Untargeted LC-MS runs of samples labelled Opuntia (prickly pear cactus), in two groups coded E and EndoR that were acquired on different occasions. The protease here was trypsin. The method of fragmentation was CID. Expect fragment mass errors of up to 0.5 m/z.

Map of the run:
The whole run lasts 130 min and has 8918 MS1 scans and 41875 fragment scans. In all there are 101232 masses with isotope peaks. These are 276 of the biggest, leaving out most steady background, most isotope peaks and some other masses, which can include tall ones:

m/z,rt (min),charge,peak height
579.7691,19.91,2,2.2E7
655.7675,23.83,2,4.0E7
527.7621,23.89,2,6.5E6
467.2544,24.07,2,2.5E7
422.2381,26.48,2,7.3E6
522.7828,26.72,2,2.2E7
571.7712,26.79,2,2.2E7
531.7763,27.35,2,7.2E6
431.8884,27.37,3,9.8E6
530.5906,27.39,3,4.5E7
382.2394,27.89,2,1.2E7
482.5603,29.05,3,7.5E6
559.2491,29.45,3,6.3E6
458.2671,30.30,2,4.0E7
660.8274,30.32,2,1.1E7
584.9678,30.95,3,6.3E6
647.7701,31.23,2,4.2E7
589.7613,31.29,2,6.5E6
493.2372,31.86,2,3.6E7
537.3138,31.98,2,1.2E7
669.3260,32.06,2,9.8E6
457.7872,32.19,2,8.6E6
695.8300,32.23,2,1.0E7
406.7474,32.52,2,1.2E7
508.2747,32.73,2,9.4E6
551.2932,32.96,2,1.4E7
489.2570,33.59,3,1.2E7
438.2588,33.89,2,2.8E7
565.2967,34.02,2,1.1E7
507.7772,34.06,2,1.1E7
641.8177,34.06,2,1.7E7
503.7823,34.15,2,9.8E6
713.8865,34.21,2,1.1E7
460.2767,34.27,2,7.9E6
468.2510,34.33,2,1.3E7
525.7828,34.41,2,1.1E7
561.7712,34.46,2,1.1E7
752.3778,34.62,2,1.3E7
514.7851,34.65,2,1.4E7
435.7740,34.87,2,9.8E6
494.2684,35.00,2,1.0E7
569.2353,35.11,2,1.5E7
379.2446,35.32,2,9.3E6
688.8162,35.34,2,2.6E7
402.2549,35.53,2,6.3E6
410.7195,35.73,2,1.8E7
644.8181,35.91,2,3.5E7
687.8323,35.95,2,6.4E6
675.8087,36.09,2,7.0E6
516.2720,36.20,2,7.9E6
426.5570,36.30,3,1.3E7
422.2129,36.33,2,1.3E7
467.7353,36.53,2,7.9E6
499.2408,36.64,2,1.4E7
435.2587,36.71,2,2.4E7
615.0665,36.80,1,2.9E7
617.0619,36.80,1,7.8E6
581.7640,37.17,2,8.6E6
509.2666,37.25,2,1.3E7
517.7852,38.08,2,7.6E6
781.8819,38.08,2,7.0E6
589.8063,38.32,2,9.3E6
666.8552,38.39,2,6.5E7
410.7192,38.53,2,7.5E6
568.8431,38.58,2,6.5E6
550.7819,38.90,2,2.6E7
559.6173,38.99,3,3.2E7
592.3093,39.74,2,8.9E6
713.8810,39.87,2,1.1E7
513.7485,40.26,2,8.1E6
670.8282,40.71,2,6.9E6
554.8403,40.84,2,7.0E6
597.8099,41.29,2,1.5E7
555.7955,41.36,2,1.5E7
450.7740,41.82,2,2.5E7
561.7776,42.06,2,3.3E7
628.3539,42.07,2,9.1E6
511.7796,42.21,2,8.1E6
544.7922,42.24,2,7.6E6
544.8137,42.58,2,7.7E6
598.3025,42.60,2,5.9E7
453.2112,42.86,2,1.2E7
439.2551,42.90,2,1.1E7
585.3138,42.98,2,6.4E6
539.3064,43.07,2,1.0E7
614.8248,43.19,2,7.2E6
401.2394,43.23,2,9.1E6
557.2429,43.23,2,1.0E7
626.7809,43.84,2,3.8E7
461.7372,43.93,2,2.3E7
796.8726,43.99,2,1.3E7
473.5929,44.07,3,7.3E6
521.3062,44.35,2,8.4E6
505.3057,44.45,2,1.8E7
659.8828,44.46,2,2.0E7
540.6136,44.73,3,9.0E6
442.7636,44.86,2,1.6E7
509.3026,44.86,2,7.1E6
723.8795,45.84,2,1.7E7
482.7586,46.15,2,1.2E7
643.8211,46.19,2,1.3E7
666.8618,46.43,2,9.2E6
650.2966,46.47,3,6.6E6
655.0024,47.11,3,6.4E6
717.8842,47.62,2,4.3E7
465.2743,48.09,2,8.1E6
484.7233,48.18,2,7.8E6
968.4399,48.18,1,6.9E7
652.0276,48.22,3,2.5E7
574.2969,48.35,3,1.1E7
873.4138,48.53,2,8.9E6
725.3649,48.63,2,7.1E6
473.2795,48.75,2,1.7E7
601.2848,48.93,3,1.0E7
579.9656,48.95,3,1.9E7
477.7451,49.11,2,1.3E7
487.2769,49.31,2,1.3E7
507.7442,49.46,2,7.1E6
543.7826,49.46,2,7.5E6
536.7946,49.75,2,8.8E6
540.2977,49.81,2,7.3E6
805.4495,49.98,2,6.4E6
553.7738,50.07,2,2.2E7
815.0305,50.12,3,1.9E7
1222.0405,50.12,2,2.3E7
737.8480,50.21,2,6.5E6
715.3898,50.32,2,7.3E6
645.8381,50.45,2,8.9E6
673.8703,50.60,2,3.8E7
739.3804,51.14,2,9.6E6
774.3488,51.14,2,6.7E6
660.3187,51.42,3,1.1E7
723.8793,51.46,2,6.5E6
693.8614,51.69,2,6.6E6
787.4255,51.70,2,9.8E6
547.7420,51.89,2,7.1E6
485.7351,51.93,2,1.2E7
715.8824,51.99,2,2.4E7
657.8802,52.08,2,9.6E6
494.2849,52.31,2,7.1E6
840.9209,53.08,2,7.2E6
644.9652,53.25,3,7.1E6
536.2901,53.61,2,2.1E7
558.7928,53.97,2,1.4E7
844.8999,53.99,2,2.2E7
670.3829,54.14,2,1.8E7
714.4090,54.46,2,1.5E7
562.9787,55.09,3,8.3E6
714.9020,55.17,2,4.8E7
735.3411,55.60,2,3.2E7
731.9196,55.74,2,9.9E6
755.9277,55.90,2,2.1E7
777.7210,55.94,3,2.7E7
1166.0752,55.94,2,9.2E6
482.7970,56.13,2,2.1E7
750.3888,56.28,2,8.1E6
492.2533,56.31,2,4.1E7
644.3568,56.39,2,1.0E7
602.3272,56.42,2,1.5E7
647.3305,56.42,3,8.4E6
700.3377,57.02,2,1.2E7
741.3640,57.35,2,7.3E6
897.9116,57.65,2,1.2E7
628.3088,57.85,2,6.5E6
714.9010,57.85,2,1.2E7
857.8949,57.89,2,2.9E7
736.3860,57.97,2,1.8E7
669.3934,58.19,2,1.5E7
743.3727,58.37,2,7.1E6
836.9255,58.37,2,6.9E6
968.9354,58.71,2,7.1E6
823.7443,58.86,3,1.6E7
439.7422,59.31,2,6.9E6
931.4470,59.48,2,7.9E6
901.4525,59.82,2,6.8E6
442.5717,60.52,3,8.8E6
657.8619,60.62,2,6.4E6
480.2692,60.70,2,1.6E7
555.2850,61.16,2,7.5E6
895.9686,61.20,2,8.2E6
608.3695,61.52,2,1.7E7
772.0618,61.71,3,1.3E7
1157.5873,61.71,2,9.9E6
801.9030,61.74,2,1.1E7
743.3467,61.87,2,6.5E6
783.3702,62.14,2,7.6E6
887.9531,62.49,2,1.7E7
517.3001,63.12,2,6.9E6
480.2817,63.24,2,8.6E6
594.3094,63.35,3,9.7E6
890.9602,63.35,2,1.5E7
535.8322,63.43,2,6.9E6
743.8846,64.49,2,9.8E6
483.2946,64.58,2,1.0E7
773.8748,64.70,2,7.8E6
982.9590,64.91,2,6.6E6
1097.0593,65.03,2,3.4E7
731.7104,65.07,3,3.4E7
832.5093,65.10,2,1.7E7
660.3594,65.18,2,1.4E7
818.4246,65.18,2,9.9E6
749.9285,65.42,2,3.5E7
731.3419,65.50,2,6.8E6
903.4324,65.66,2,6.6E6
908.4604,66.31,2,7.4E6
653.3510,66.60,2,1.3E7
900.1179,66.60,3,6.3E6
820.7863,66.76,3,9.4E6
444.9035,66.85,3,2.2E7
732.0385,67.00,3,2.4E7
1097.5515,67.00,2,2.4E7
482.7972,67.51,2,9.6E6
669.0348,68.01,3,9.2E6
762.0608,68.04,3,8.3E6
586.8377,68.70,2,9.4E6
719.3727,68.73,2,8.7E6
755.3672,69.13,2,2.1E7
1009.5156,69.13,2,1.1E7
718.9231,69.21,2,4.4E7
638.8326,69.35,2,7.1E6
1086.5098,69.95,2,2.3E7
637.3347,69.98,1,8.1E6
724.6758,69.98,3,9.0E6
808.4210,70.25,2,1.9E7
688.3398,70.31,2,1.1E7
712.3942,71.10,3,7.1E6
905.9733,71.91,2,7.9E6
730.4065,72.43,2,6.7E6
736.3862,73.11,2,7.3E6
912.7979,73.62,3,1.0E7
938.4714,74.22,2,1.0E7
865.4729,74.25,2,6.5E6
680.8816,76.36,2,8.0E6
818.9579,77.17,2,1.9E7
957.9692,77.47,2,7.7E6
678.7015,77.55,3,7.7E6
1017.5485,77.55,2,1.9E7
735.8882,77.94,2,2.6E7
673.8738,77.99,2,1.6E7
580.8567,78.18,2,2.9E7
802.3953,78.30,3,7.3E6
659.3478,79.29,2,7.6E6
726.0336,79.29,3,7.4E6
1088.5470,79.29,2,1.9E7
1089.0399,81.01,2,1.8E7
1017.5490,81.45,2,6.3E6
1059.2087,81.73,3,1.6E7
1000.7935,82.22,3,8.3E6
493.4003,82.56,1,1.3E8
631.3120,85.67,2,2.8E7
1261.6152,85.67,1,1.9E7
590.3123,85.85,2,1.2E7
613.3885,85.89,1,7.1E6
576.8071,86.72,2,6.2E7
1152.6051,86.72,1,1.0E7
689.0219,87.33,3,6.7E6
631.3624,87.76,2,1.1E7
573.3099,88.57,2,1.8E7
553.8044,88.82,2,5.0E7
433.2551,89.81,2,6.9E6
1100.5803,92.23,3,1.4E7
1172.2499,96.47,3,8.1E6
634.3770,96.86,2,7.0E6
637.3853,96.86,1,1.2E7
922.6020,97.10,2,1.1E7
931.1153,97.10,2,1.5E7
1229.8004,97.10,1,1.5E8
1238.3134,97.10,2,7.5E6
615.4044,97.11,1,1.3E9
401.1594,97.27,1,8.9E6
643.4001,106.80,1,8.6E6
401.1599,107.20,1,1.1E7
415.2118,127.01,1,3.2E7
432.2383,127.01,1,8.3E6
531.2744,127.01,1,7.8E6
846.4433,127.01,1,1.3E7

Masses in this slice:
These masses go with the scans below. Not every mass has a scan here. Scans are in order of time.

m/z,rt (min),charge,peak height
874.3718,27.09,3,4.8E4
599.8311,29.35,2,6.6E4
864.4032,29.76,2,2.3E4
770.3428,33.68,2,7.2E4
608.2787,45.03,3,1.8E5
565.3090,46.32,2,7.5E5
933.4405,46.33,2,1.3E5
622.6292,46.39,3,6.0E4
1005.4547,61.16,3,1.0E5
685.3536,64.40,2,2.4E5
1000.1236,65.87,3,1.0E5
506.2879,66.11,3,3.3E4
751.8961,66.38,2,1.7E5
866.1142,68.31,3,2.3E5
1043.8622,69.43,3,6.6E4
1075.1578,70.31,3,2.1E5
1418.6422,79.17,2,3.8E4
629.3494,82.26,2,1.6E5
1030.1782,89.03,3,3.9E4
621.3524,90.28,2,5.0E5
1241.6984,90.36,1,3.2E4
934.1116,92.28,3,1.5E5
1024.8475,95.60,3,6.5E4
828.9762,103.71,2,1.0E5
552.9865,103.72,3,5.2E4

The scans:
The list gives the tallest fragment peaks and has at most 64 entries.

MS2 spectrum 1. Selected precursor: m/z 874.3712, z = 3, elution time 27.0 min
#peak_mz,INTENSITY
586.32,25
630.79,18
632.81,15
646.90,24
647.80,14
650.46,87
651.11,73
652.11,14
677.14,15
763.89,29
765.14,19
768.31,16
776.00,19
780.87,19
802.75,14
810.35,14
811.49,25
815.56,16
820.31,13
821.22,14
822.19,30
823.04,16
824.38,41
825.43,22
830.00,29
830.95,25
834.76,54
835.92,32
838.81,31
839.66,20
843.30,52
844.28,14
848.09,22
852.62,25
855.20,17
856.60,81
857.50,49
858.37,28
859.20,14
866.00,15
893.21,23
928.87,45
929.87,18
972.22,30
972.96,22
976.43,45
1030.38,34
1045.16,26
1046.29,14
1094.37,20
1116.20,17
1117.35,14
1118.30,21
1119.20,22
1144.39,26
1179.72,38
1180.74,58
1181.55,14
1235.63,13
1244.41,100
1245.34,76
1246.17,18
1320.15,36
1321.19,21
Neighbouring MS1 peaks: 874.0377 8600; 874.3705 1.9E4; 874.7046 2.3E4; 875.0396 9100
Best match: KGDKPEGESGDAEPMDAAASN[Deamidated]GATAEN as its M+1 isotope, doubtful, 35% or none of these, leaning, 65%
Peak assignments:
| m/z | ion |
|---|---|
| 677.14 | y7 |
| 763.89 | y8 |
| 1320.15 | y14 |
| 650.46 | b13++ |
| 822.19 | b16++ |
| 893.21 | b18++ |
| 928.87 | b19++ |
| 972.22 | b20++ |
| 1144.39 | b24++ |
| 1179.72 | b25++ |
| 1244.41 | b26++ |
| 1321.19 | y14 13C |

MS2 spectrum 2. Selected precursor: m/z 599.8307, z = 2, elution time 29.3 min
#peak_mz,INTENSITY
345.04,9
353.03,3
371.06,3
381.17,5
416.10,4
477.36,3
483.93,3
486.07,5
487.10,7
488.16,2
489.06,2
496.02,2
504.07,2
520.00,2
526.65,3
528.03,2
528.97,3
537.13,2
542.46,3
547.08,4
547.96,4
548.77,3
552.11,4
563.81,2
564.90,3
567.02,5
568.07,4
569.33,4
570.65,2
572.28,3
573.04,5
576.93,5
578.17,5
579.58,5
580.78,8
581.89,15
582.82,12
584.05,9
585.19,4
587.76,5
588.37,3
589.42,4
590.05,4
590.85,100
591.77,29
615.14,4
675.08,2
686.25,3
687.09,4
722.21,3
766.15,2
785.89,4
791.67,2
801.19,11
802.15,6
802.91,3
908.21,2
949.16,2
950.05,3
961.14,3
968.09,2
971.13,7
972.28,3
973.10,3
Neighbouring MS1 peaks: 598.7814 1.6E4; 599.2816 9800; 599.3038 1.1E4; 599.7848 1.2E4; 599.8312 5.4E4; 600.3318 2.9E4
Best match: QVAVDAQAAAVR, confident, 99%
Peak assignments:
| m/z | ion |
|---|---|
| 345.04 | y3 |
| 416.10 | y4 |
| 487.10 | y5 |
| 615.14 | y6 |
| 686.25 | y7 |
| 801.19 | y8 |
| 496.02 | b5-NH3 |
| 766.15 | b8-NH3 |
| 590.85 | p-H2O++ |
| 488.16 | y5 13C |
| 802.15 | y8 13C |

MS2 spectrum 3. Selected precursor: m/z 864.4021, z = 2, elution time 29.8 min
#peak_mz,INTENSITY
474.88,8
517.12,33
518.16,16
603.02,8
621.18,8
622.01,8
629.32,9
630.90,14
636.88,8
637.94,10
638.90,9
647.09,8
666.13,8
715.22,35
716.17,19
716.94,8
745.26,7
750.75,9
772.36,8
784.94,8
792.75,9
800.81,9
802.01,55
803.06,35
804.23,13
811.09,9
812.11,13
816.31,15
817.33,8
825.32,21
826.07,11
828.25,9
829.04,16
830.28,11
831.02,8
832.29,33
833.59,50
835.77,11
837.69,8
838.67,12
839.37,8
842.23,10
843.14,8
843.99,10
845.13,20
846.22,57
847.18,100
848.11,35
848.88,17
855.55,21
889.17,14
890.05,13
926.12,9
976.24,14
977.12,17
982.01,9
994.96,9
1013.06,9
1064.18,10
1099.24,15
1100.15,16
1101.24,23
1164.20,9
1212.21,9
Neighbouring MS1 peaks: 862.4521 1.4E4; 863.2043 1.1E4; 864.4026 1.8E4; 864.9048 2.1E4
Best match: AIDYTTSSSSPTPTDGK, confident, 99%
Peak assignments:
| m/z | ion |
|---|---|
| 517.12 | y5 |
| 715.22 | y7 |
| 889.17 | y9 |
| 976.24 | y10 |
| 772.36 | y15++ |
| 839.37 | b8 |
| 647.09 | b6-H2O |
| 716.17 | y7 13C |

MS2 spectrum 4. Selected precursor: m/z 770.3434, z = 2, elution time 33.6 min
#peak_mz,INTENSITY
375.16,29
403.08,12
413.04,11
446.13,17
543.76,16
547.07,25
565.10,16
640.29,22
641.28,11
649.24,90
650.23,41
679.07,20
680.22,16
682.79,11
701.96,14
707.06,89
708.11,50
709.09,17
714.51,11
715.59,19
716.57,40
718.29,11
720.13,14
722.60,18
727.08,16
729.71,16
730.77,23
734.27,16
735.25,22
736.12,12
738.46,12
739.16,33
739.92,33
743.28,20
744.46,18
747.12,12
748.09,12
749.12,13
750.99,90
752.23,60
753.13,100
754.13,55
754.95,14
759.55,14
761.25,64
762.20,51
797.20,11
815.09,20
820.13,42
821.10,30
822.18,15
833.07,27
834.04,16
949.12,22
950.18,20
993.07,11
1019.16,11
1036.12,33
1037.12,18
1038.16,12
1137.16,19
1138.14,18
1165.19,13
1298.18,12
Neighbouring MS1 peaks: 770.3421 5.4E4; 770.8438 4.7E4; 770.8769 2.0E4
Best match: LEC[Carbamidomethyl]TSEIC[Carbamidomethyl]TAAER, confident, 99%
Peak assignments:
| m/z | ion |
|---|---|
| 446.13 | y4 |
| 547.07 | y5 |
| 707.06 | y6 |
| 820.13 | y7 |
| 949.12 | y8 |
| 1036.12 | y9 |
| 1137.16 | y10 |
| 649.24 | y11++ |
| 403.08 | b3 |
| 720.13 | b6 |
| 833.07 | b7 |
| 993.07 | b8 |
| 1165.19 | b10 |
| 701.96 | b6-H2O |
| 815.09 | b7-H2O |
| 761.25 | p-H2O++ |
| 708.11 | y6 13C |
| 834.04 | b7 13C |
| 1037.12 | y9 13C |

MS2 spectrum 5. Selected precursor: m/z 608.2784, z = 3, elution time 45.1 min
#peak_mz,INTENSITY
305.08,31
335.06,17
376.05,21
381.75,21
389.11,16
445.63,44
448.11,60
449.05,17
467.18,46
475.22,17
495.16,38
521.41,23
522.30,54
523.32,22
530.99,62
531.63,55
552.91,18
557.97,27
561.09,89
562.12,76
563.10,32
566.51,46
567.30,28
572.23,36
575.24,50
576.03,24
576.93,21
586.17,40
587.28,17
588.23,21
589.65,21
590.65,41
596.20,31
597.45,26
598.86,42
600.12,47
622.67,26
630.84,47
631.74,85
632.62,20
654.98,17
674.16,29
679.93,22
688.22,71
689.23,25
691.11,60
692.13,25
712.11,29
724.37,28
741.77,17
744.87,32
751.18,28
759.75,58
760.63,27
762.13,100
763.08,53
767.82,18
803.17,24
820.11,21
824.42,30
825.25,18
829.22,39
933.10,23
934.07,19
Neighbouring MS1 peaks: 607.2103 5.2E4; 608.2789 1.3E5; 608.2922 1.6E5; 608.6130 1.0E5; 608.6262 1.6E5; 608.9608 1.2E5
Best match: DPESHGGPPDC[Carbamidomethyl]ILLC[Carbamidomethyl]R, confident, 99%
Peak assignments:
| m/z | ion |
|---|---|
| 335.06 | y2 |
| 448.11 | y3 |
| 561.09 | y4 |
| 674.16 | y5 |
| 475.22 | y7++ |
| 572.23 | y9++ |
| 741.77 | y13++ |
| 389.11 | b8++ |
| 495.16 | b10++ |
| 575.24 | b11++ |
| 631.74 | b12++ |
| 688.22 | b13++ |
| 744.87 | b14++ |
| 449.05 | y3 13C |

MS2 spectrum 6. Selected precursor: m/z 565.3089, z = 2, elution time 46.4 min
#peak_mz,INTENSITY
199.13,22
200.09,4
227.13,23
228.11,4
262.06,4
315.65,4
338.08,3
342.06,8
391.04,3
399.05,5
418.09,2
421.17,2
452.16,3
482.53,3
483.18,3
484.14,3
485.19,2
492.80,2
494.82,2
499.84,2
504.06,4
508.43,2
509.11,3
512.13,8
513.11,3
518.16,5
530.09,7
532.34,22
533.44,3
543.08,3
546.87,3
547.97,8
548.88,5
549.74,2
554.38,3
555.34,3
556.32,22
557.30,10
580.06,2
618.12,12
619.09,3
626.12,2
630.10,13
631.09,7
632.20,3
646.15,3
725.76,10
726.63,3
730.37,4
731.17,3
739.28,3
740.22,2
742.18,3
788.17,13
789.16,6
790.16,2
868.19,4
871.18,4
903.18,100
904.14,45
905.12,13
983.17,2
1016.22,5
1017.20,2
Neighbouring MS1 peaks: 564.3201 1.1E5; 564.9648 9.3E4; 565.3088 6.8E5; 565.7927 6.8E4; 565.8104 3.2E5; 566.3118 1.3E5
Best match: IINGLDLEDK, confident, 99%
Peak assignments:
| m/z | ion |
|---|---|
| 262.06 | y2 |
| 391.04 | y3 |
| 504.06 | y4 |
| 903.18 | y8 |
| 1016.22 | y9 |
| 227.13 | b2 |
| 626.12 | b6 |
| 739.28 | b7 |
| 868.19 | b8 |
| 983.17 | b9 |
| 199.13 | a2 |
| 556.32 | p-H2O++ |
| 904.14 | y8 13C |
| 1017.20 | y9 13C |

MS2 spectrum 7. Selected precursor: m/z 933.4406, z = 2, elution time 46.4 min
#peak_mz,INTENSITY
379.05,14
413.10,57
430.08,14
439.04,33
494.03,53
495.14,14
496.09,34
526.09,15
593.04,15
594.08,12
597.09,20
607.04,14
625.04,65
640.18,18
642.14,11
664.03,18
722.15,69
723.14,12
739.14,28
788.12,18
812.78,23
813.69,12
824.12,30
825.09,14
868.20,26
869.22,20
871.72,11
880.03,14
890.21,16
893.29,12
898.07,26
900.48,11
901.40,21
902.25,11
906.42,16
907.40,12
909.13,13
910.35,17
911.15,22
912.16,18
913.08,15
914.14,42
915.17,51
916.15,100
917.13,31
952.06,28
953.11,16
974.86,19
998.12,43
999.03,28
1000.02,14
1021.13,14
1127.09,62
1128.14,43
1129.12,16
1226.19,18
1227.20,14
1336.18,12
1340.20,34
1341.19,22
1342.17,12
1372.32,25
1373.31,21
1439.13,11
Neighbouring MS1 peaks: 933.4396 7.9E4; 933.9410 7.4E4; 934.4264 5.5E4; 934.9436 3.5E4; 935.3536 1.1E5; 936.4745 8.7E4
Best match: IAEIVNVESSC[Carbamidomethyl]AVDGM[Oxidation]R, confident, 99%
Peak assignments:
| m/z | ion |
|---|---|
| 379.05 | y3 |
| 494.03 | y4 |
| 593.04 | y5 |
| 664.03 | y6 |
| 824.12 | y7 |
| 911.15 | y8 |
| 998.12 | y9 |
| 1127.09 | y10 |
| 1226.19 | y11 |
| 1340.20 | y12 |
| 526.09 | b5 |
| 640.18 | b6 |
| 739.14 | b7 |
| 868.20 | b8 |
| 1372.32 | b13 |
| 722.15 | b7-NH3 |
| 495.14 | y4 13C |
| 723.14 | b7-NH3 13C |
| 825.09 | y7 13C |
| 999.03 | y9 13C |
| 1128.14 | y10 13C |
| 1227.20 | y11 13C |
| 1341.19 | y12 13C |
| 1373.31 | b13 13C |

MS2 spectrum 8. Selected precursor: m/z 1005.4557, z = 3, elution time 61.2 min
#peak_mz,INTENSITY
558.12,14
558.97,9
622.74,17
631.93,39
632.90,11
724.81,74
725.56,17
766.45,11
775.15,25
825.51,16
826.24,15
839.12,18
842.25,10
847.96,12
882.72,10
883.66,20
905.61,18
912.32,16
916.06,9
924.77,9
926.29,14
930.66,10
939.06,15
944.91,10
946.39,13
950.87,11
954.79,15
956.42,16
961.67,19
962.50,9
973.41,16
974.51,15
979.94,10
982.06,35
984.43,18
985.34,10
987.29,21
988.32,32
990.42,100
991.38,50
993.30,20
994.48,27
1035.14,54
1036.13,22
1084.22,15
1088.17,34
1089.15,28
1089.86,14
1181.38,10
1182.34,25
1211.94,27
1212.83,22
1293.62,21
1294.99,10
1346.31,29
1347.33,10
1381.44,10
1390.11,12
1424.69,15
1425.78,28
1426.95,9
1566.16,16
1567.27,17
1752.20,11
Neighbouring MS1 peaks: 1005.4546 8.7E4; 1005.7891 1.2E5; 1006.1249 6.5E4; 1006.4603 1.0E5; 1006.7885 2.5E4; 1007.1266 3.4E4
Best match: HRPSSSFNTTFWTTNSGAPVWNNTSAM[Oxidation], confident, 99%
Peak assignments:
| m/z | ion |
|---|---|
| 1035.14 | y9 |
| 631.93 | b11++ |
| 724.81 | b12++ |
| 926.29 | b16++ |
| 954.79 | b17++ |
| 990.42 | b18++ |
| 1088.17 | b20++ |
| 1346.31 | b24++ |
| 1390.11 | b25++ |
| 766.45 | b13-H2O++ |
| 826.24 | b14++ or b22+++ |
| 1036.13 | y9 13C |

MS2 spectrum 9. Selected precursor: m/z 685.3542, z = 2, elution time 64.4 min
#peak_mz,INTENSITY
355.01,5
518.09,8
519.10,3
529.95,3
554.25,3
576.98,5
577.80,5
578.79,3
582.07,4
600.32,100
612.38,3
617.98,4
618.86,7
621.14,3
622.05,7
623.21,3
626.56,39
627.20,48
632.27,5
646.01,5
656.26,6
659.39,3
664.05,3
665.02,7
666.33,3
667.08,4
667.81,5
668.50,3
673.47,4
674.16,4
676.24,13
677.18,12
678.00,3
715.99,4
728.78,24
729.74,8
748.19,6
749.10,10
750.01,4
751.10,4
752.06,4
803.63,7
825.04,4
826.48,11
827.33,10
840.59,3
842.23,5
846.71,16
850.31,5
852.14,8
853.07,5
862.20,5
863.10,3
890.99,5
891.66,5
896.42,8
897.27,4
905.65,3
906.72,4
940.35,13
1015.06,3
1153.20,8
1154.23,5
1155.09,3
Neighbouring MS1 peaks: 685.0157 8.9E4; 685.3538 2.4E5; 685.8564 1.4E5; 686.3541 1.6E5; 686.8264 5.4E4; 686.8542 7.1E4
Best match: IQLYTENYQVV, fairly confident, 90%
Peak assignments:
| m/z | ion |
|---|---|
| 622.05 | y5 |
| 852.14 | y7 |
| 355.01 | b3 |
| 518.09 | b4 |
| 748.19 | b6 |
| 862.20 | b7 |
| 1153.20 | b9 |
| 676.24 | p-H2O++ |
| 519.10 | b4 13C |
| 623.21 | y5 13C |
| 863.10 | b7 13C |
| 1154.23 | b9 13C |

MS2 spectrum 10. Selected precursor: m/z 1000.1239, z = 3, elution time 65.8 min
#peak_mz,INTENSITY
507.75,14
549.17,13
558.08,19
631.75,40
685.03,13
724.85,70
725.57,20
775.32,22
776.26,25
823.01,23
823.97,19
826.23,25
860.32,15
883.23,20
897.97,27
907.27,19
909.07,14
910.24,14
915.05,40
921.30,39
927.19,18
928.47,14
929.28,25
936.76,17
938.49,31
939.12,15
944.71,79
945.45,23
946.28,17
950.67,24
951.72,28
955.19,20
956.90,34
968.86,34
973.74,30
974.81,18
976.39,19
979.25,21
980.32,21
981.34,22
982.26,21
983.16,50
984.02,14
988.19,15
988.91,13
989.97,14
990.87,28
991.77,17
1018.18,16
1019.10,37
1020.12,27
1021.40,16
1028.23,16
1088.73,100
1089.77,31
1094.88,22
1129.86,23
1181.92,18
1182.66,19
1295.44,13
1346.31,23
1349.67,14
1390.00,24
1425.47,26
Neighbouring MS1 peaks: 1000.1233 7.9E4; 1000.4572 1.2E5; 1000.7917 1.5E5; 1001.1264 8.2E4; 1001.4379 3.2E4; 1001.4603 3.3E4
Compared with scan 8, the neutral mass is about 16.00 Da lighter. The peaks in common include scan 8's b11++, b12++, b17++, b18++, b24++ and b25++.
Best match: HRPSSSFNTTFWTTNSGAPVWNNTSAM, confident, 99%
Peak assignments:
| m/z | ion |
|---|---|
| 507.75 | b9++ |
| 631.75 | b11++ |
| 724.85 | b12++ |
| 775.32 | b13++ |
| 883.23 | b15++ |
| 955.19 | b17++ |
| 990.87 | b18++ |
| 1088.73 | b20++ |
| 1181.92 | b21++ |
| 1346.31 | b24++ |
| 897.97 | b24+++ |
| 1390.00 | b25++ |
| 1425.47 | b26++ |
| 950.67 | b26+++ |
| 826.23 | b14++ or b22+++ |

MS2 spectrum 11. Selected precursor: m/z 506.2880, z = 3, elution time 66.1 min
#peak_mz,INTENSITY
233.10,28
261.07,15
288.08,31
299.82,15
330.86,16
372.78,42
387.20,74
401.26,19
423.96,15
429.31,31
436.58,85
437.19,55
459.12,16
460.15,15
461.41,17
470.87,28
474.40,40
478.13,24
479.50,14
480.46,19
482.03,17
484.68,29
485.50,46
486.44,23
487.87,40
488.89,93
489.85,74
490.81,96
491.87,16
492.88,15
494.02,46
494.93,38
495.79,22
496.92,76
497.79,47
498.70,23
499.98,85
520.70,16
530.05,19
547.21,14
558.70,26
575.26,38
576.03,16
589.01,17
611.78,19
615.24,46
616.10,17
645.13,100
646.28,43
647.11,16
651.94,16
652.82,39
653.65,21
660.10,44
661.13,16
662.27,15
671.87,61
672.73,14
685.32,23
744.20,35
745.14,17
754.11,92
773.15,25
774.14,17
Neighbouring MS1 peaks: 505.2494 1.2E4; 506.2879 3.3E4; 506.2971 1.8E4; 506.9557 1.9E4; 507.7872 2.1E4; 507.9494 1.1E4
Best match: RFADVAIVDEIIR, confident, 99%
Peak assignments:
| m/z | ion |
|---|---|
| 288.08 | y2 |
| 401.26 | y3 |
| 530.05 | y4 |
| 645.13 | y5 |
| 744.20 | y6 |
| 372.78 | y6++ |
| 429.31 | y7++ |
| 589.01 | b5 |
| 660.10 | b6 |
| 773.15 | b7 |
| 387.20 | b7++ |
| 436.58 | b8++ |
| 494.02 | b9++ |
| 558.70 | b10++ |
| 615.24 | b11++ |
| 671.87 | b12++ |
| 646.28 | y5 13C |
| 661.13 | b6 13C |
| 745.14 | y6 13C |

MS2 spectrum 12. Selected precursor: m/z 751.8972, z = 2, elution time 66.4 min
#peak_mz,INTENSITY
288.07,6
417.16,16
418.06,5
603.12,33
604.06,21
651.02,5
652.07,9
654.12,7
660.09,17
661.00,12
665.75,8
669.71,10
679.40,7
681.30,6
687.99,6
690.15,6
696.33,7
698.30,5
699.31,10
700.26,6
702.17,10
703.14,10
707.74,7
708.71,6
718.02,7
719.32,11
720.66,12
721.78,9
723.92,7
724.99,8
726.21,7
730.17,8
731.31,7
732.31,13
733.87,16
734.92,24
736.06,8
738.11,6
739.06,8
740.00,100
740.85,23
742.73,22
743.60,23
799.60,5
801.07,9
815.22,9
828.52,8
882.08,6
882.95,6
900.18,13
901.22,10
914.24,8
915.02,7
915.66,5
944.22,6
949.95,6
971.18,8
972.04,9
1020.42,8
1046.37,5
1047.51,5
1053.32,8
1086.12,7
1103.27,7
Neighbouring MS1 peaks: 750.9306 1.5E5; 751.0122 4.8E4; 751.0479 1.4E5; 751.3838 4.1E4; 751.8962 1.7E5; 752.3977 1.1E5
Best match: ALSEGTELVWELR, confident, 99%
Peak assignments:
| m/z | ion |
|---|---|
| 288.07 | y2 |
| 417.16 | y3 |
| 603.12 | y4 |
| 702.17 | y5 |
| 815.22 | y6 |
| 944.22 | y7 |
| 687.99 | b7 |
| 801.07 | b8 |
| 900.18 | b9 |
| 660.09 | a7 or y11++ |
| 742.73 | p-H2O++ |
| 418.06 | y3 13C |

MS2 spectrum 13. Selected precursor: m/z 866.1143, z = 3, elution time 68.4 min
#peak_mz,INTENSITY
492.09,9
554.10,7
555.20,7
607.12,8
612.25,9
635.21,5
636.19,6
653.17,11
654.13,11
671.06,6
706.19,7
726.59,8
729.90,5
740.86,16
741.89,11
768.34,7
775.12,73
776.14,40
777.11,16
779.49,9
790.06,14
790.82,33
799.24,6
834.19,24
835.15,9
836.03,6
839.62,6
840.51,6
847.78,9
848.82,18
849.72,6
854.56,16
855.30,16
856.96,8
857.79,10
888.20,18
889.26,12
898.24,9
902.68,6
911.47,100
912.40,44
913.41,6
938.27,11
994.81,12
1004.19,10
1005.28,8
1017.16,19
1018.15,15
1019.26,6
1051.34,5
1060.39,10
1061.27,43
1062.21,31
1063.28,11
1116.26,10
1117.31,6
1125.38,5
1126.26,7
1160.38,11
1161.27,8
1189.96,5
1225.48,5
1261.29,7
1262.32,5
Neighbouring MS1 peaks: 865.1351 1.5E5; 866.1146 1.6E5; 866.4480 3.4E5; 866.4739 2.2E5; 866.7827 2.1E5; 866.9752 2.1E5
Best match: KLEEEPIAEAIQEVEIPTTEEAK, confident, 99%
Peak assignments:
| m/z | ion |
|---|---|
| 775.12 | y7 |
| 888.20 | y8 |
| 1017.16 | y9 |
| 1116.26 | y10 |
| 779.49 | y14++ |
| 612.25 | b11++ |
| 740.86 | b13++ |
| 790.82 | b14++ |
| 855.30 | b15++ |
| 911.47 | b16++ |
| 1061.27 | b19++ |
| 1125.38 | b20++ |
| 1189.96 | b21++ |
| 776.14 | y7 13C |
| 889.26 | y8 13C |
| 1018.15 | y9 13C |
| 1117.31 | y10 13C |

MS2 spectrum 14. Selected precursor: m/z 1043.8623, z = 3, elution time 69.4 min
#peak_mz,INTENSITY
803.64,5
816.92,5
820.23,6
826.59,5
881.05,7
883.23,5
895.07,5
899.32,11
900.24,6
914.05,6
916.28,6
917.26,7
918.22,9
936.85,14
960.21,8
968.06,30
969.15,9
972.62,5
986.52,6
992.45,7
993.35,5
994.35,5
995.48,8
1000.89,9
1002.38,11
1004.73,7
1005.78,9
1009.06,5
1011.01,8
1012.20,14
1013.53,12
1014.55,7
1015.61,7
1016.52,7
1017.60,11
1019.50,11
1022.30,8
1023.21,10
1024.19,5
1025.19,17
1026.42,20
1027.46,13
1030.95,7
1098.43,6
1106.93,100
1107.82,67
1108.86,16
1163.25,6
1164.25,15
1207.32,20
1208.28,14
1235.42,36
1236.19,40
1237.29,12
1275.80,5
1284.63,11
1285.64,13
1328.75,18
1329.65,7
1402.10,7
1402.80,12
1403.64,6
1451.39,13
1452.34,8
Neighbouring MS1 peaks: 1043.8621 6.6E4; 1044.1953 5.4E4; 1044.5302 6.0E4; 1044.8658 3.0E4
Best match: IGGVFSVGSIPDQPTGAPIHLATSVM[Oxidation]GADYR, fairly confident, 90%
Peak assignments:
| m/z | ion |
|---|---|
| 1015.61 | y9 |
| 936.85 | y18++ |
| 1106.93 | y21++ |
| 1207.32 | y23++ |
| 1235.42 | y24++ |
| 1328.75 | y26++ |
| 1013.53 | b21-H2O++ |

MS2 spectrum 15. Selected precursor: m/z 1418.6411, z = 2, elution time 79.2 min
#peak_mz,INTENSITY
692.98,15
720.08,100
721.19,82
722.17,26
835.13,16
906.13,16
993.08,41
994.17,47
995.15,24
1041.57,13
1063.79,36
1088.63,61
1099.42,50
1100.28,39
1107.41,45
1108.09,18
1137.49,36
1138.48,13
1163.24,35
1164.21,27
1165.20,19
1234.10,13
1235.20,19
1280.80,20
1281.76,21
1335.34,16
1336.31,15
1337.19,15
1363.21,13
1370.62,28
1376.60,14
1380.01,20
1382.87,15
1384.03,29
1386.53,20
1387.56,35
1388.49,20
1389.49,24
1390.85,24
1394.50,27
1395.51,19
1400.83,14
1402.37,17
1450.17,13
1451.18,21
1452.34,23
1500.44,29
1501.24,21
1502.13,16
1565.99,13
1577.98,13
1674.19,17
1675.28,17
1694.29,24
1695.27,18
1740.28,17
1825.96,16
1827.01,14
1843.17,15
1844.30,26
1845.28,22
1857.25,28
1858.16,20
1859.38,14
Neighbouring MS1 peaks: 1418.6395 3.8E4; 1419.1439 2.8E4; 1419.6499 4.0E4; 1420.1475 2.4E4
Best match: YLTGEFPGDYGWDTAGLSADPETFAR, fairly confident, 90%
Peak assignments:
| m/z | ion |
|---|---|
| 720.08 | y6 |
| 835.13 | y7 |
| 906.13 | y8 |
| 993.08 | y9 |
| 1163.24 | y11 |
| 1335.34 | y13 |
| 1063.79 | y20++ |
| 1137.49 | y21++ |
| 1337.19 | y25++ |
| 1386.53 | b12 |
| 692.98 | b6-H2O |
| 1164.21 | y11 13C |
| 1336.31 | y13 13C |

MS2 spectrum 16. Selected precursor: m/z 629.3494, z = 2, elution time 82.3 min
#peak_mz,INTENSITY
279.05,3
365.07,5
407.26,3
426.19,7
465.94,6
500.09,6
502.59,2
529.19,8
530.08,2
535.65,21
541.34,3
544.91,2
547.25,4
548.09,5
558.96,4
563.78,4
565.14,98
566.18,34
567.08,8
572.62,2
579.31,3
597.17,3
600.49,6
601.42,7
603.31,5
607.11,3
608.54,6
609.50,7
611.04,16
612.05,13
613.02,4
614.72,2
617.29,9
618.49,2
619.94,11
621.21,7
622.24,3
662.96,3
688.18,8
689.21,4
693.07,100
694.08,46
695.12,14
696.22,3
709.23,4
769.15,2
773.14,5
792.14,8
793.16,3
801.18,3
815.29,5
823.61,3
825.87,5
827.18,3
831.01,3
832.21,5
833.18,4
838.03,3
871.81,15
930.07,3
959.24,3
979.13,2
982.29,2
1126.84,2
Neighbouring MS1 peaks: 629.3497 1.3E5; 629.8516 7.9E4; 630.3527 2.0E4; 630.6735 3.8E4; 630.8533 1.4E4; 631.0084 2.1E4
Best match: TVPPAVPGIM[Oxidation]FL, tentative, 50% or none of these, tentative, 50%
Peak assignments:
| m/z | ion |
|---|---|
| 279.05 | y2 |
| 693.07 | y6 |
| 792.14 | y7 |
| 465.94 | b5 |
| 565.14 | b6 |
| 832.21 | b9 |
| 619.94 | p-H2O++ |
| 566.18 | b6 13C |
| 694.08 | y6 13C |
| 793.16 | y7 13C |
| 833.18 | b9 13C |

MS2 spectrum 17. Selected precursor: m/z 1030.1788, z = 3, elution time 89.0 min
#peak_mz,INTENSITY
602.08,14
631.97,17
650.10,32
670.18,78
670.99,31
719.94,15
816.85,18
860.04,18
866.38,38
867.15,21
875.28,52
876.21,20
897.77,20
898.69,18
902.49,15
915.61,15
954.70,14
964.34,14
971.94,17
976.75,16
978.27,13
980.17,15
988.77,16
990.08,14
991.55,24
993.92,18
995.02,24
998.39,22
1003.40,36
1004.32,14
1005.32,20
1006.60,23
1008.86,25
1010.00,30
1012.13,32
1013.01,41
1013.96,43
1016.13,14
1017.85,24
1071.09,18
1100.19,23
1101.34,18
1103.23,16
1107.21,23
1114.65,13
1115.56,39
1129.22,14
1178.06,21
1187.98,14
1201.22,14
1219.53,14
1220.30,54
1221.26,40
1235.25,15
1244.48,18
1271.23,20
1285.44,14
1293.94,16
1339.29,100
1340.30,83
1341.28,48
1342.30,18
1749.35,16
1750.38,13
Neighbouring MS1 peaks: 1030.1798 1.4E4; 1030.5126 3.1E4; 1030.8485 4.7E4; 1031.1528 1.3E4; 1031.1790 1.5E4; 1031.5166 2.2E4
Best match: GQDTFTPISSM[Oxidation]LPTSAVPDPDNLELWLK, fairly confident, 90%
Peak assignments:
| m/z | ion |
|---|---|
| 915.61 | y7 |
| 719.94 | y12++ |
| 954.70 | y17++ |
| 1115.56 | y20++ |
| 1220.30 | y22++ |
| 650.10 | b6 |
| 875.28 | b17++ |
| 1201.22 | b23++ |
| 816.85 | b16-H2O++ |
| 866.38 | b17-H2O++ |

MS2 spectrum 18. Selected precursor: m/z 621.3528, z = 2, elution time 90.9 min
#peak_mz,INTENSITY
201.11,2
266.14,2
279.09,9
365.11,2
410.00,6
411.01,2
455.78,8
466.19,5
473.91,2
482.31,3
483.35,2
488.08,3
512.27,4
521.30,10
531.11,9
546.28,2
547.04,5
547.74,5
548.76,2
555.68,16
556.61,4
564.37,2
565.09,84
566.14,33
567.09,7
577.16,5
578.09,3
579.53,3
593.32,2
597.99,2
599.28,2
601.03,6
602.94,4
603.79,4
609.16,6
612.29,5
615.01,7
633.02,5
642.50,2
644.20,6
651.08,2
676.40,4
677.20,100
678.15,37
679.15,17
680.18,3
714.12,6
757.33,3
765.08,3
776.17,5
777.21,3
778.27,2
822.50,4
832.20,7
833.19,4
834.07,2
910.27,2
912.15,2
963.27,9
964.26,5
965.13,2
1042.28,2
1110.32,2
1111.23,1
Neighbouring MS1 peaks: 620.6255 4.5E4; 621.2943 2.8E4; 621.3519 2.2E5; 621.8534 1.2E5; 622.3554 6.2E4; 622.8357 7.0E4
Best match: TVPPAVPGIMFL, confident, 99%
Peak assignments:
| m/z | ion |
|---|---|
| 279.09 | y2 |
| 410.00 | y3 |
| 677.20 | y6 |
| 776.17 | y7 |
| 466.19 | b5 |
| 565.09 | b6 |
| 832.20 | b9 |
| 963.27 | b10 |
| 547.04 | b6-H2O |
| 644.20 | b7-H2O |
| 612.29 | p-H2O++ |
| 411.01 | y3 13C |
| 566.14 | b6 13C |
| 678.15 | y6 13C |
| 777.21 | y7 13C |
| 833.19 | b9 13C |
| 964.26 | b10 13C |

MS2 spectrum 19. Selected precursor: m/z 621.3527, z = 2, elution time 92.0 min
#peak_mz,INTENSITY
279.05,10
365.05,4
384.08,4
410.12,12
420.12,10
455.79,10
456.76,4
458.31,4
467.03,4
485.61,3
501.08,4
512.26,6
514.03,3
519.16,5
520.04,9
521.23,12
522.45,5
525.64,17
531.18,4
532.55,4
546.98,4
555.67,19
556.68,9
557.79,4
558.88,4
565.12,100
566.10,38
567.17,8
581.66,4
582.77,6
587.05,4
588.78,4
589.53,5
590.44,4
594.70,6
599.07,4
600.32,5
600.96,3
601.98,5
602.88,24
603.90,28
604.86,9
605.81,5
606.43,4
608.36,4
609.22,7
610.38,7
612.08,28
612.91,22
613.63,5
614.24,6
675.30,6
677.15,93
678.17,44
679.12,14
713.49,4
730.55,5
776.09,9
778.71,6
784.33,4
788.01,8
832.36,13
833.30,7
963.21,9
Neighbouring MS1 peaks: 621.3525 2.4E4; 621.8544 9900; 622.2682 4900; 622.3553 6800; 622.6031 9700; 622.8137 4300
Best match: none found

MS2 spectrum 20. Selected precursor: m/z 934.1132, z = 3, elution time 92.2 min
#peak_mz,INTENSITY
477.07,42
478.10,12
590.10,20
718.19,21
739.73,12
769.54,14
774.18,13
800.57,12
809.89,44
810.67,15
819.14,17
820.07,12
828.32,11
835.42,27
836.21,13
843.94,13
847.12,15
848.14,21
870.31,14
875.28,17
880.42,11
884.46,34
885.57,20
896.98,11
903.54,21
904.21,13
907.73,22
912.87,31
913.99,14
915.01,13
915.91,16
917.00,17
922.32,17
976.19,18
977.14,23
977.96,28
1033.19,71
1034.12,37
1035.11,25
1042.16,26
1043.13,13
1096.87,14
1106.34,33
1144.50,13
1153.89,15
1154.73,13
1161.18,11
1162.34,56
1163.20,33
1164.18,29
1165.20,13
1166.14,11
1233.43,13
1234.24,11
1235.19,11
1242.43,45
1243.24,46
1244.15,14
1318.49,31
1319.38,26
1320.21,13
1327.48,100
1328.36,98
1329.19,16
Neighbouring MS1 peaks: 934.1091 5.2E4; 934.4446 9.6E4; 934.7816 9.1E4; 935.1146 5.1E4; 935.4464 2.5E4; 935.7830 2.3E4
Best match: SGFDEGKDLIVSVMSAMGEEQIC[Carbamidomethyl]GLK, confident, 98%
Peak assignments:
| m/z | ion |
|---|---|
| 477.07 | y4 |
| 590.10 | y5 |
| 718.19 | y6 |
| 847.12 | y7 |
| 976.19 | y8 |
| 1033.19 | y9 |
| 1161.18 | b11 |
| 739.73 | b14++ |
| 884.46 | b17++ |
| 912.87 | b18++ |
| 977.14 | b19++ |
| 1042.16 | b20++ |
| 1106.34 | b21++ |
| 1162.34 | b22++ |
| 1242.43 | b23++ |
| 1327.48 | b25++ |
| 809.89 | b16-H2O++ |
| 1318.49 | b25-H2O++ |
| 819.14 | b8-NH3 or b16++ |
| 478.10 | y4 13C |
| 1034.12 | y9 13C |

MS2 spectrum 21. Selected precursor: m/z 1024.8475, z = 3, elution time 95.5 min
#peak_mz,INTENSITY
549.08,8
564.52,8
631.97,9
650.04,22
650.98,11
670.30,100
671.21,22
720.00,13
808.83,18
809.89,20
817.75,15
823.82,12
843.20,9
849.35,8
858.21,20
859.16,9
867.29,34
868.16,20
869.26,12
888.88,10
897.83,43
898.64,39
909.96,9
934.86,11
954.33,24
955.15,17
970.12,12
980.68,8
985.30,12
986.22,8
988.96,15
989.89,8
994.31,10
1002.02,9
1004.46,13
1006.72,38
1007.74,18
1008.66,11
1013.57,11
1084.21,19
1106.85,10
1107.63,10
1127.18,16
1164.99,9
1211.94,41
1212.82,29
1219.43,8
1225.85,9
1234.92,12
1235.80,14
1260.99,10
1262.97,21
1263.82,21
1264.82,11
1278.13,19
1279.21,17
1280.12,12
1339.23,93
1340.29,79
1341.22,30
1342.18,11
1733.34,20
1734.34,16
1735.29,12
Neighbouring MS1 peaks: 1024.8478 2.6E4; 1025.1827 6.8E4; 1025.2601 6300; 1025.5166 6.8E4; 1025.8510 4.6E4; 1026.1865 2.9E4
Compared with scan 17, this peptide measures about 15.99 Da lighter. The peaks in common include that scan's b6 and y17++. Moved by the same mass, divided by the ion's charge: scan 17's b17++ to 867.29, y22++ to 1211.94.
Best match: GQDTFTPISSMLPTSAVPDPDNLELWLK, fairly confident, 90%
Peak assignments:
| m/z | ion |
|---|---|
| 1127.18 | y9 |
| 564.52 | y9++ |
| 1339.23 | y11 |
| 670.30 | y11++ |
| 849.35 | y15++ |
| 897.83 | y16++ |
| 954.33 | y17++ |
| 1106.85 | y20++ |
| 1211.94 | y22++ |
| 549.08 | b5 |
| 650.04 | b6 |
| 1278.13 | b12 |
| 817.75 | b16++ |
| 867.29 | b17++ |
| 631.97 | b6-H2O |
| 858.21 | b17-H2O++ |
| 650.98 | b6 13C |
| 1279.21 | b12 13C |
| 1340.29 | y11 13C |

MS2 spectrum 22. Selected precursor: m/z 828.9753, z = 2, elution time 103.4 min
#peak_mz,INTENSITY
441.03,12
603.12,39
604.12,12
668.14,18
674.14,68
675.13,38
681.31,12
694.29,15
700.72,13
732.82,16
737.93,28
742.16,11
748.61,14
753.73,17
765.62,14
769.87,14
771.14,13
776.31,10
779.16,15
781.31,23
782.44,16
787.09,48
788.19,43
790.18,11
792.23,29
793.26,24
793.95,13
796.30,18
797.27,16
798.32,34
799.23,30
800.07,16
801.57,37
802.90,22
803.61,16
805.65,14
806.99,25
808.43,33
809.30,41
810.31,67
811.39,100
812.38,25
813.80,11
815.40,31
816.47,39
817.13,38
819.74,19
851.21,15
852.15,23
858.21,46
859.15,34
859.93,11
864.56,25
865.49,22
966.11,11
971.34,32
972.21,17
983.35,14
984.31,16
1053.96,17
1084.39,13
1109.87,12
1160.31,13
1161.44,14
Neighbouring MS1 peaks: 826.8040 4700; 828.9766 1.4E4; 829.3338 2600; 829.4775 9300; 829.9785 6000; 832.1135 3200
Best match: VGTLDSLLALADDLIK, confident, 99%
Peak assignments:
| m/z | ion |
|---|---|
| 603.12 | y5 |
| 674.14 | y6 |
| 858.21 | y8 |
| 971.34 | y9 |
| 1084.39 | y10 |
| 983.35 | b10 |
| 668.14 | b7-H2O |
| 781.31 | b8-H2O |
| 819.74 | p-H2O++ |
| 604.12 | y5 13C |
| 675.13 | y6 13C |
| 972.21 | y9 13C |

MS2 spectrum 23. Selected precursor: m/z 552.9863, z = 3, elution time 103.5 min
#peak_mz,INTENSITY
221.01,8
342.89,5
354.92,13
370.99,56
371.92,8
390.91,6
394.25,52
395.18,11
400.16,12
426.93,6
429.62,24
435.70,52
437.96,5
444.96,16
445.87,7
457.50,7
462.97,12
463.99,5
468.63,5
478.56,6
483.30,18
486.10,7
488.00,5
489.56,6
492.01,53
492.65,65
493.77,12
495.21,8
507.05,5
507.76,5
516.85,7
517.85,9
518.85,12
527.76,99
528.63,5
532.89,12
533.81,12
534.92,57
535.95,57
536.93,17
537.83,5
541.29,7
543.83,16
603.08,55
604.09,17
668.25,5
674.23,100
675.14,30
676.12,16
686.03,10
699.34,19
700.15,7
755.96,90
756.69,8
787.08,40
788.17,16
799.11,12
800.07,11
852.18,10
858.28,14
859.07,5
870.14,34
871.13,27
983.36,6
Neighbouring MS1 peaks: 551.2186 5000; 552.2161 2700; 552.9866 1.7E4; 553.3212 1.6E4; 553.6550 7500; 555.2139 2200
The same neutral mass as scan 22, at another charge and at about the same time. The peaks in common include that scan's b10, y5, y6 and y8.
Best match: VGTLDSLLALADDLIK, confident, 99%
Peak assignments:
| m/z | ion |
|---|---|
| 488.00 | y4 |
| 603.08 | y5 |
| 674.23 | y6 |
| 787.08 | y7 |
| 394.25 | y7++ |
| 858.28 | y8 |
| 429.62 | y8++ |
| 370.99 | b4 |
| 686.03 | b7 |
| 799.11 | b8 |
| 400.16 | b8++ |
| 870.14 | b9 |
| 435.70 | b9++ |
| 983.36 | b10 |
| 492.65 | b10++ |
| 527.76 | b11++ |
| 699.34 | b14++ |
| 755.96 | b15++ |
| 533.81 | y10-H2O++ |
| 668.25 | b7-H2O |
| 852.18 | b9-H2O |
| 483.30 | b10-H2O++ |
| 518.85 | b11-H2O++ |
| 371.92 | b4 13C |
| 604.09 | y5 13C |
| 675.14 | y6 13C |
| 788.17 | y7 13C |

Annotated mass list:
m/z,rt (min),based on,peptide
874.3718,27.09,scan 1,KGDKPEGESGDAEPMDAAASN[Deamidated]GATAEN as its M+1 isotope (only a guess)
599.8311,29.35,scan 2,QVAVDAQAAAVR
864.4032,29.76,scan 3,AIDYTTSSSSPTPTDGK
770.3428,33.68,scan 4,LEC[Carbamidomethyl]TSEIC[Carbamidomethyl]TAAER
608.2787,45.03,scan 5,DPESHGGPPDC[Carbamidomethyl]ILLC[Carbamidomethyl]R
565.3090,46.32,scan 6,IINGLDLEDK
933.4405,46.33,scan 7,IAEIVNVESSC[Carbamidomethyl]AVDGM[Oxidation]R
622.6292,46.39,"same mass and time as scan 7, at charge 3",IAEIVNVESSC[Carbamidomethyl]AVDGM[Oxidation]R
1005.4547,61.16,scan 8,HRPSSSFNTTFWTTNSGAPVWNNTSAM[Oxidation]
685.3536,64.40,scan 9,IQLYTENYQVV
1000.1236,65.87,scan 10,HRPSSSFNTTFWTTNSGAPVWNNTSAM
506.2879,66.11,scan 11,RFADVAIVDEIIR
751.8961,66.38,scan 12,ALSEGTELVWELR
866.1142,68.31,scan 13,KLEEEPIAEAIQEVEIPTTEEAK
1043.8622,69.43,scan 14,IGGVFSVGSIPDQPTGAPIHLATSVM[Oxidation]GADYR
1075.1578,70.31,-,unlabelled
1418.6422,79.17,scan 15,YLTGEFPGDYGWDTAGLSADPETFAR
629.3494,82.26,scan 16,TVPPAVPGIM[Oxidation]FL (uncertain)
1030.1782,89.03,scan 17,GQDTFTPISSM[Oxidation]LPTSAVPDPDNLELWLK
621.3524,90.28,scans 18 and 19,TVPPAVPGIMFL
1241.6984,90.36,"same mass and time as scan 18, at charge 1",TVPPAVPGIMFL
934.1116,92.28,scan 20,SGFDEGKDLIVSVMSAMGEEQIC[Carbamidomethyl]GLK
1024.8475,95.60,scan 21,GQDTFTPISSMLPTSAVPDPDNLELWLK
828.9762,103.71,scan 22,VGTLDSLLALADDLIK
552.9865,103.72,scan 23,VGTLDSLLALADDLIK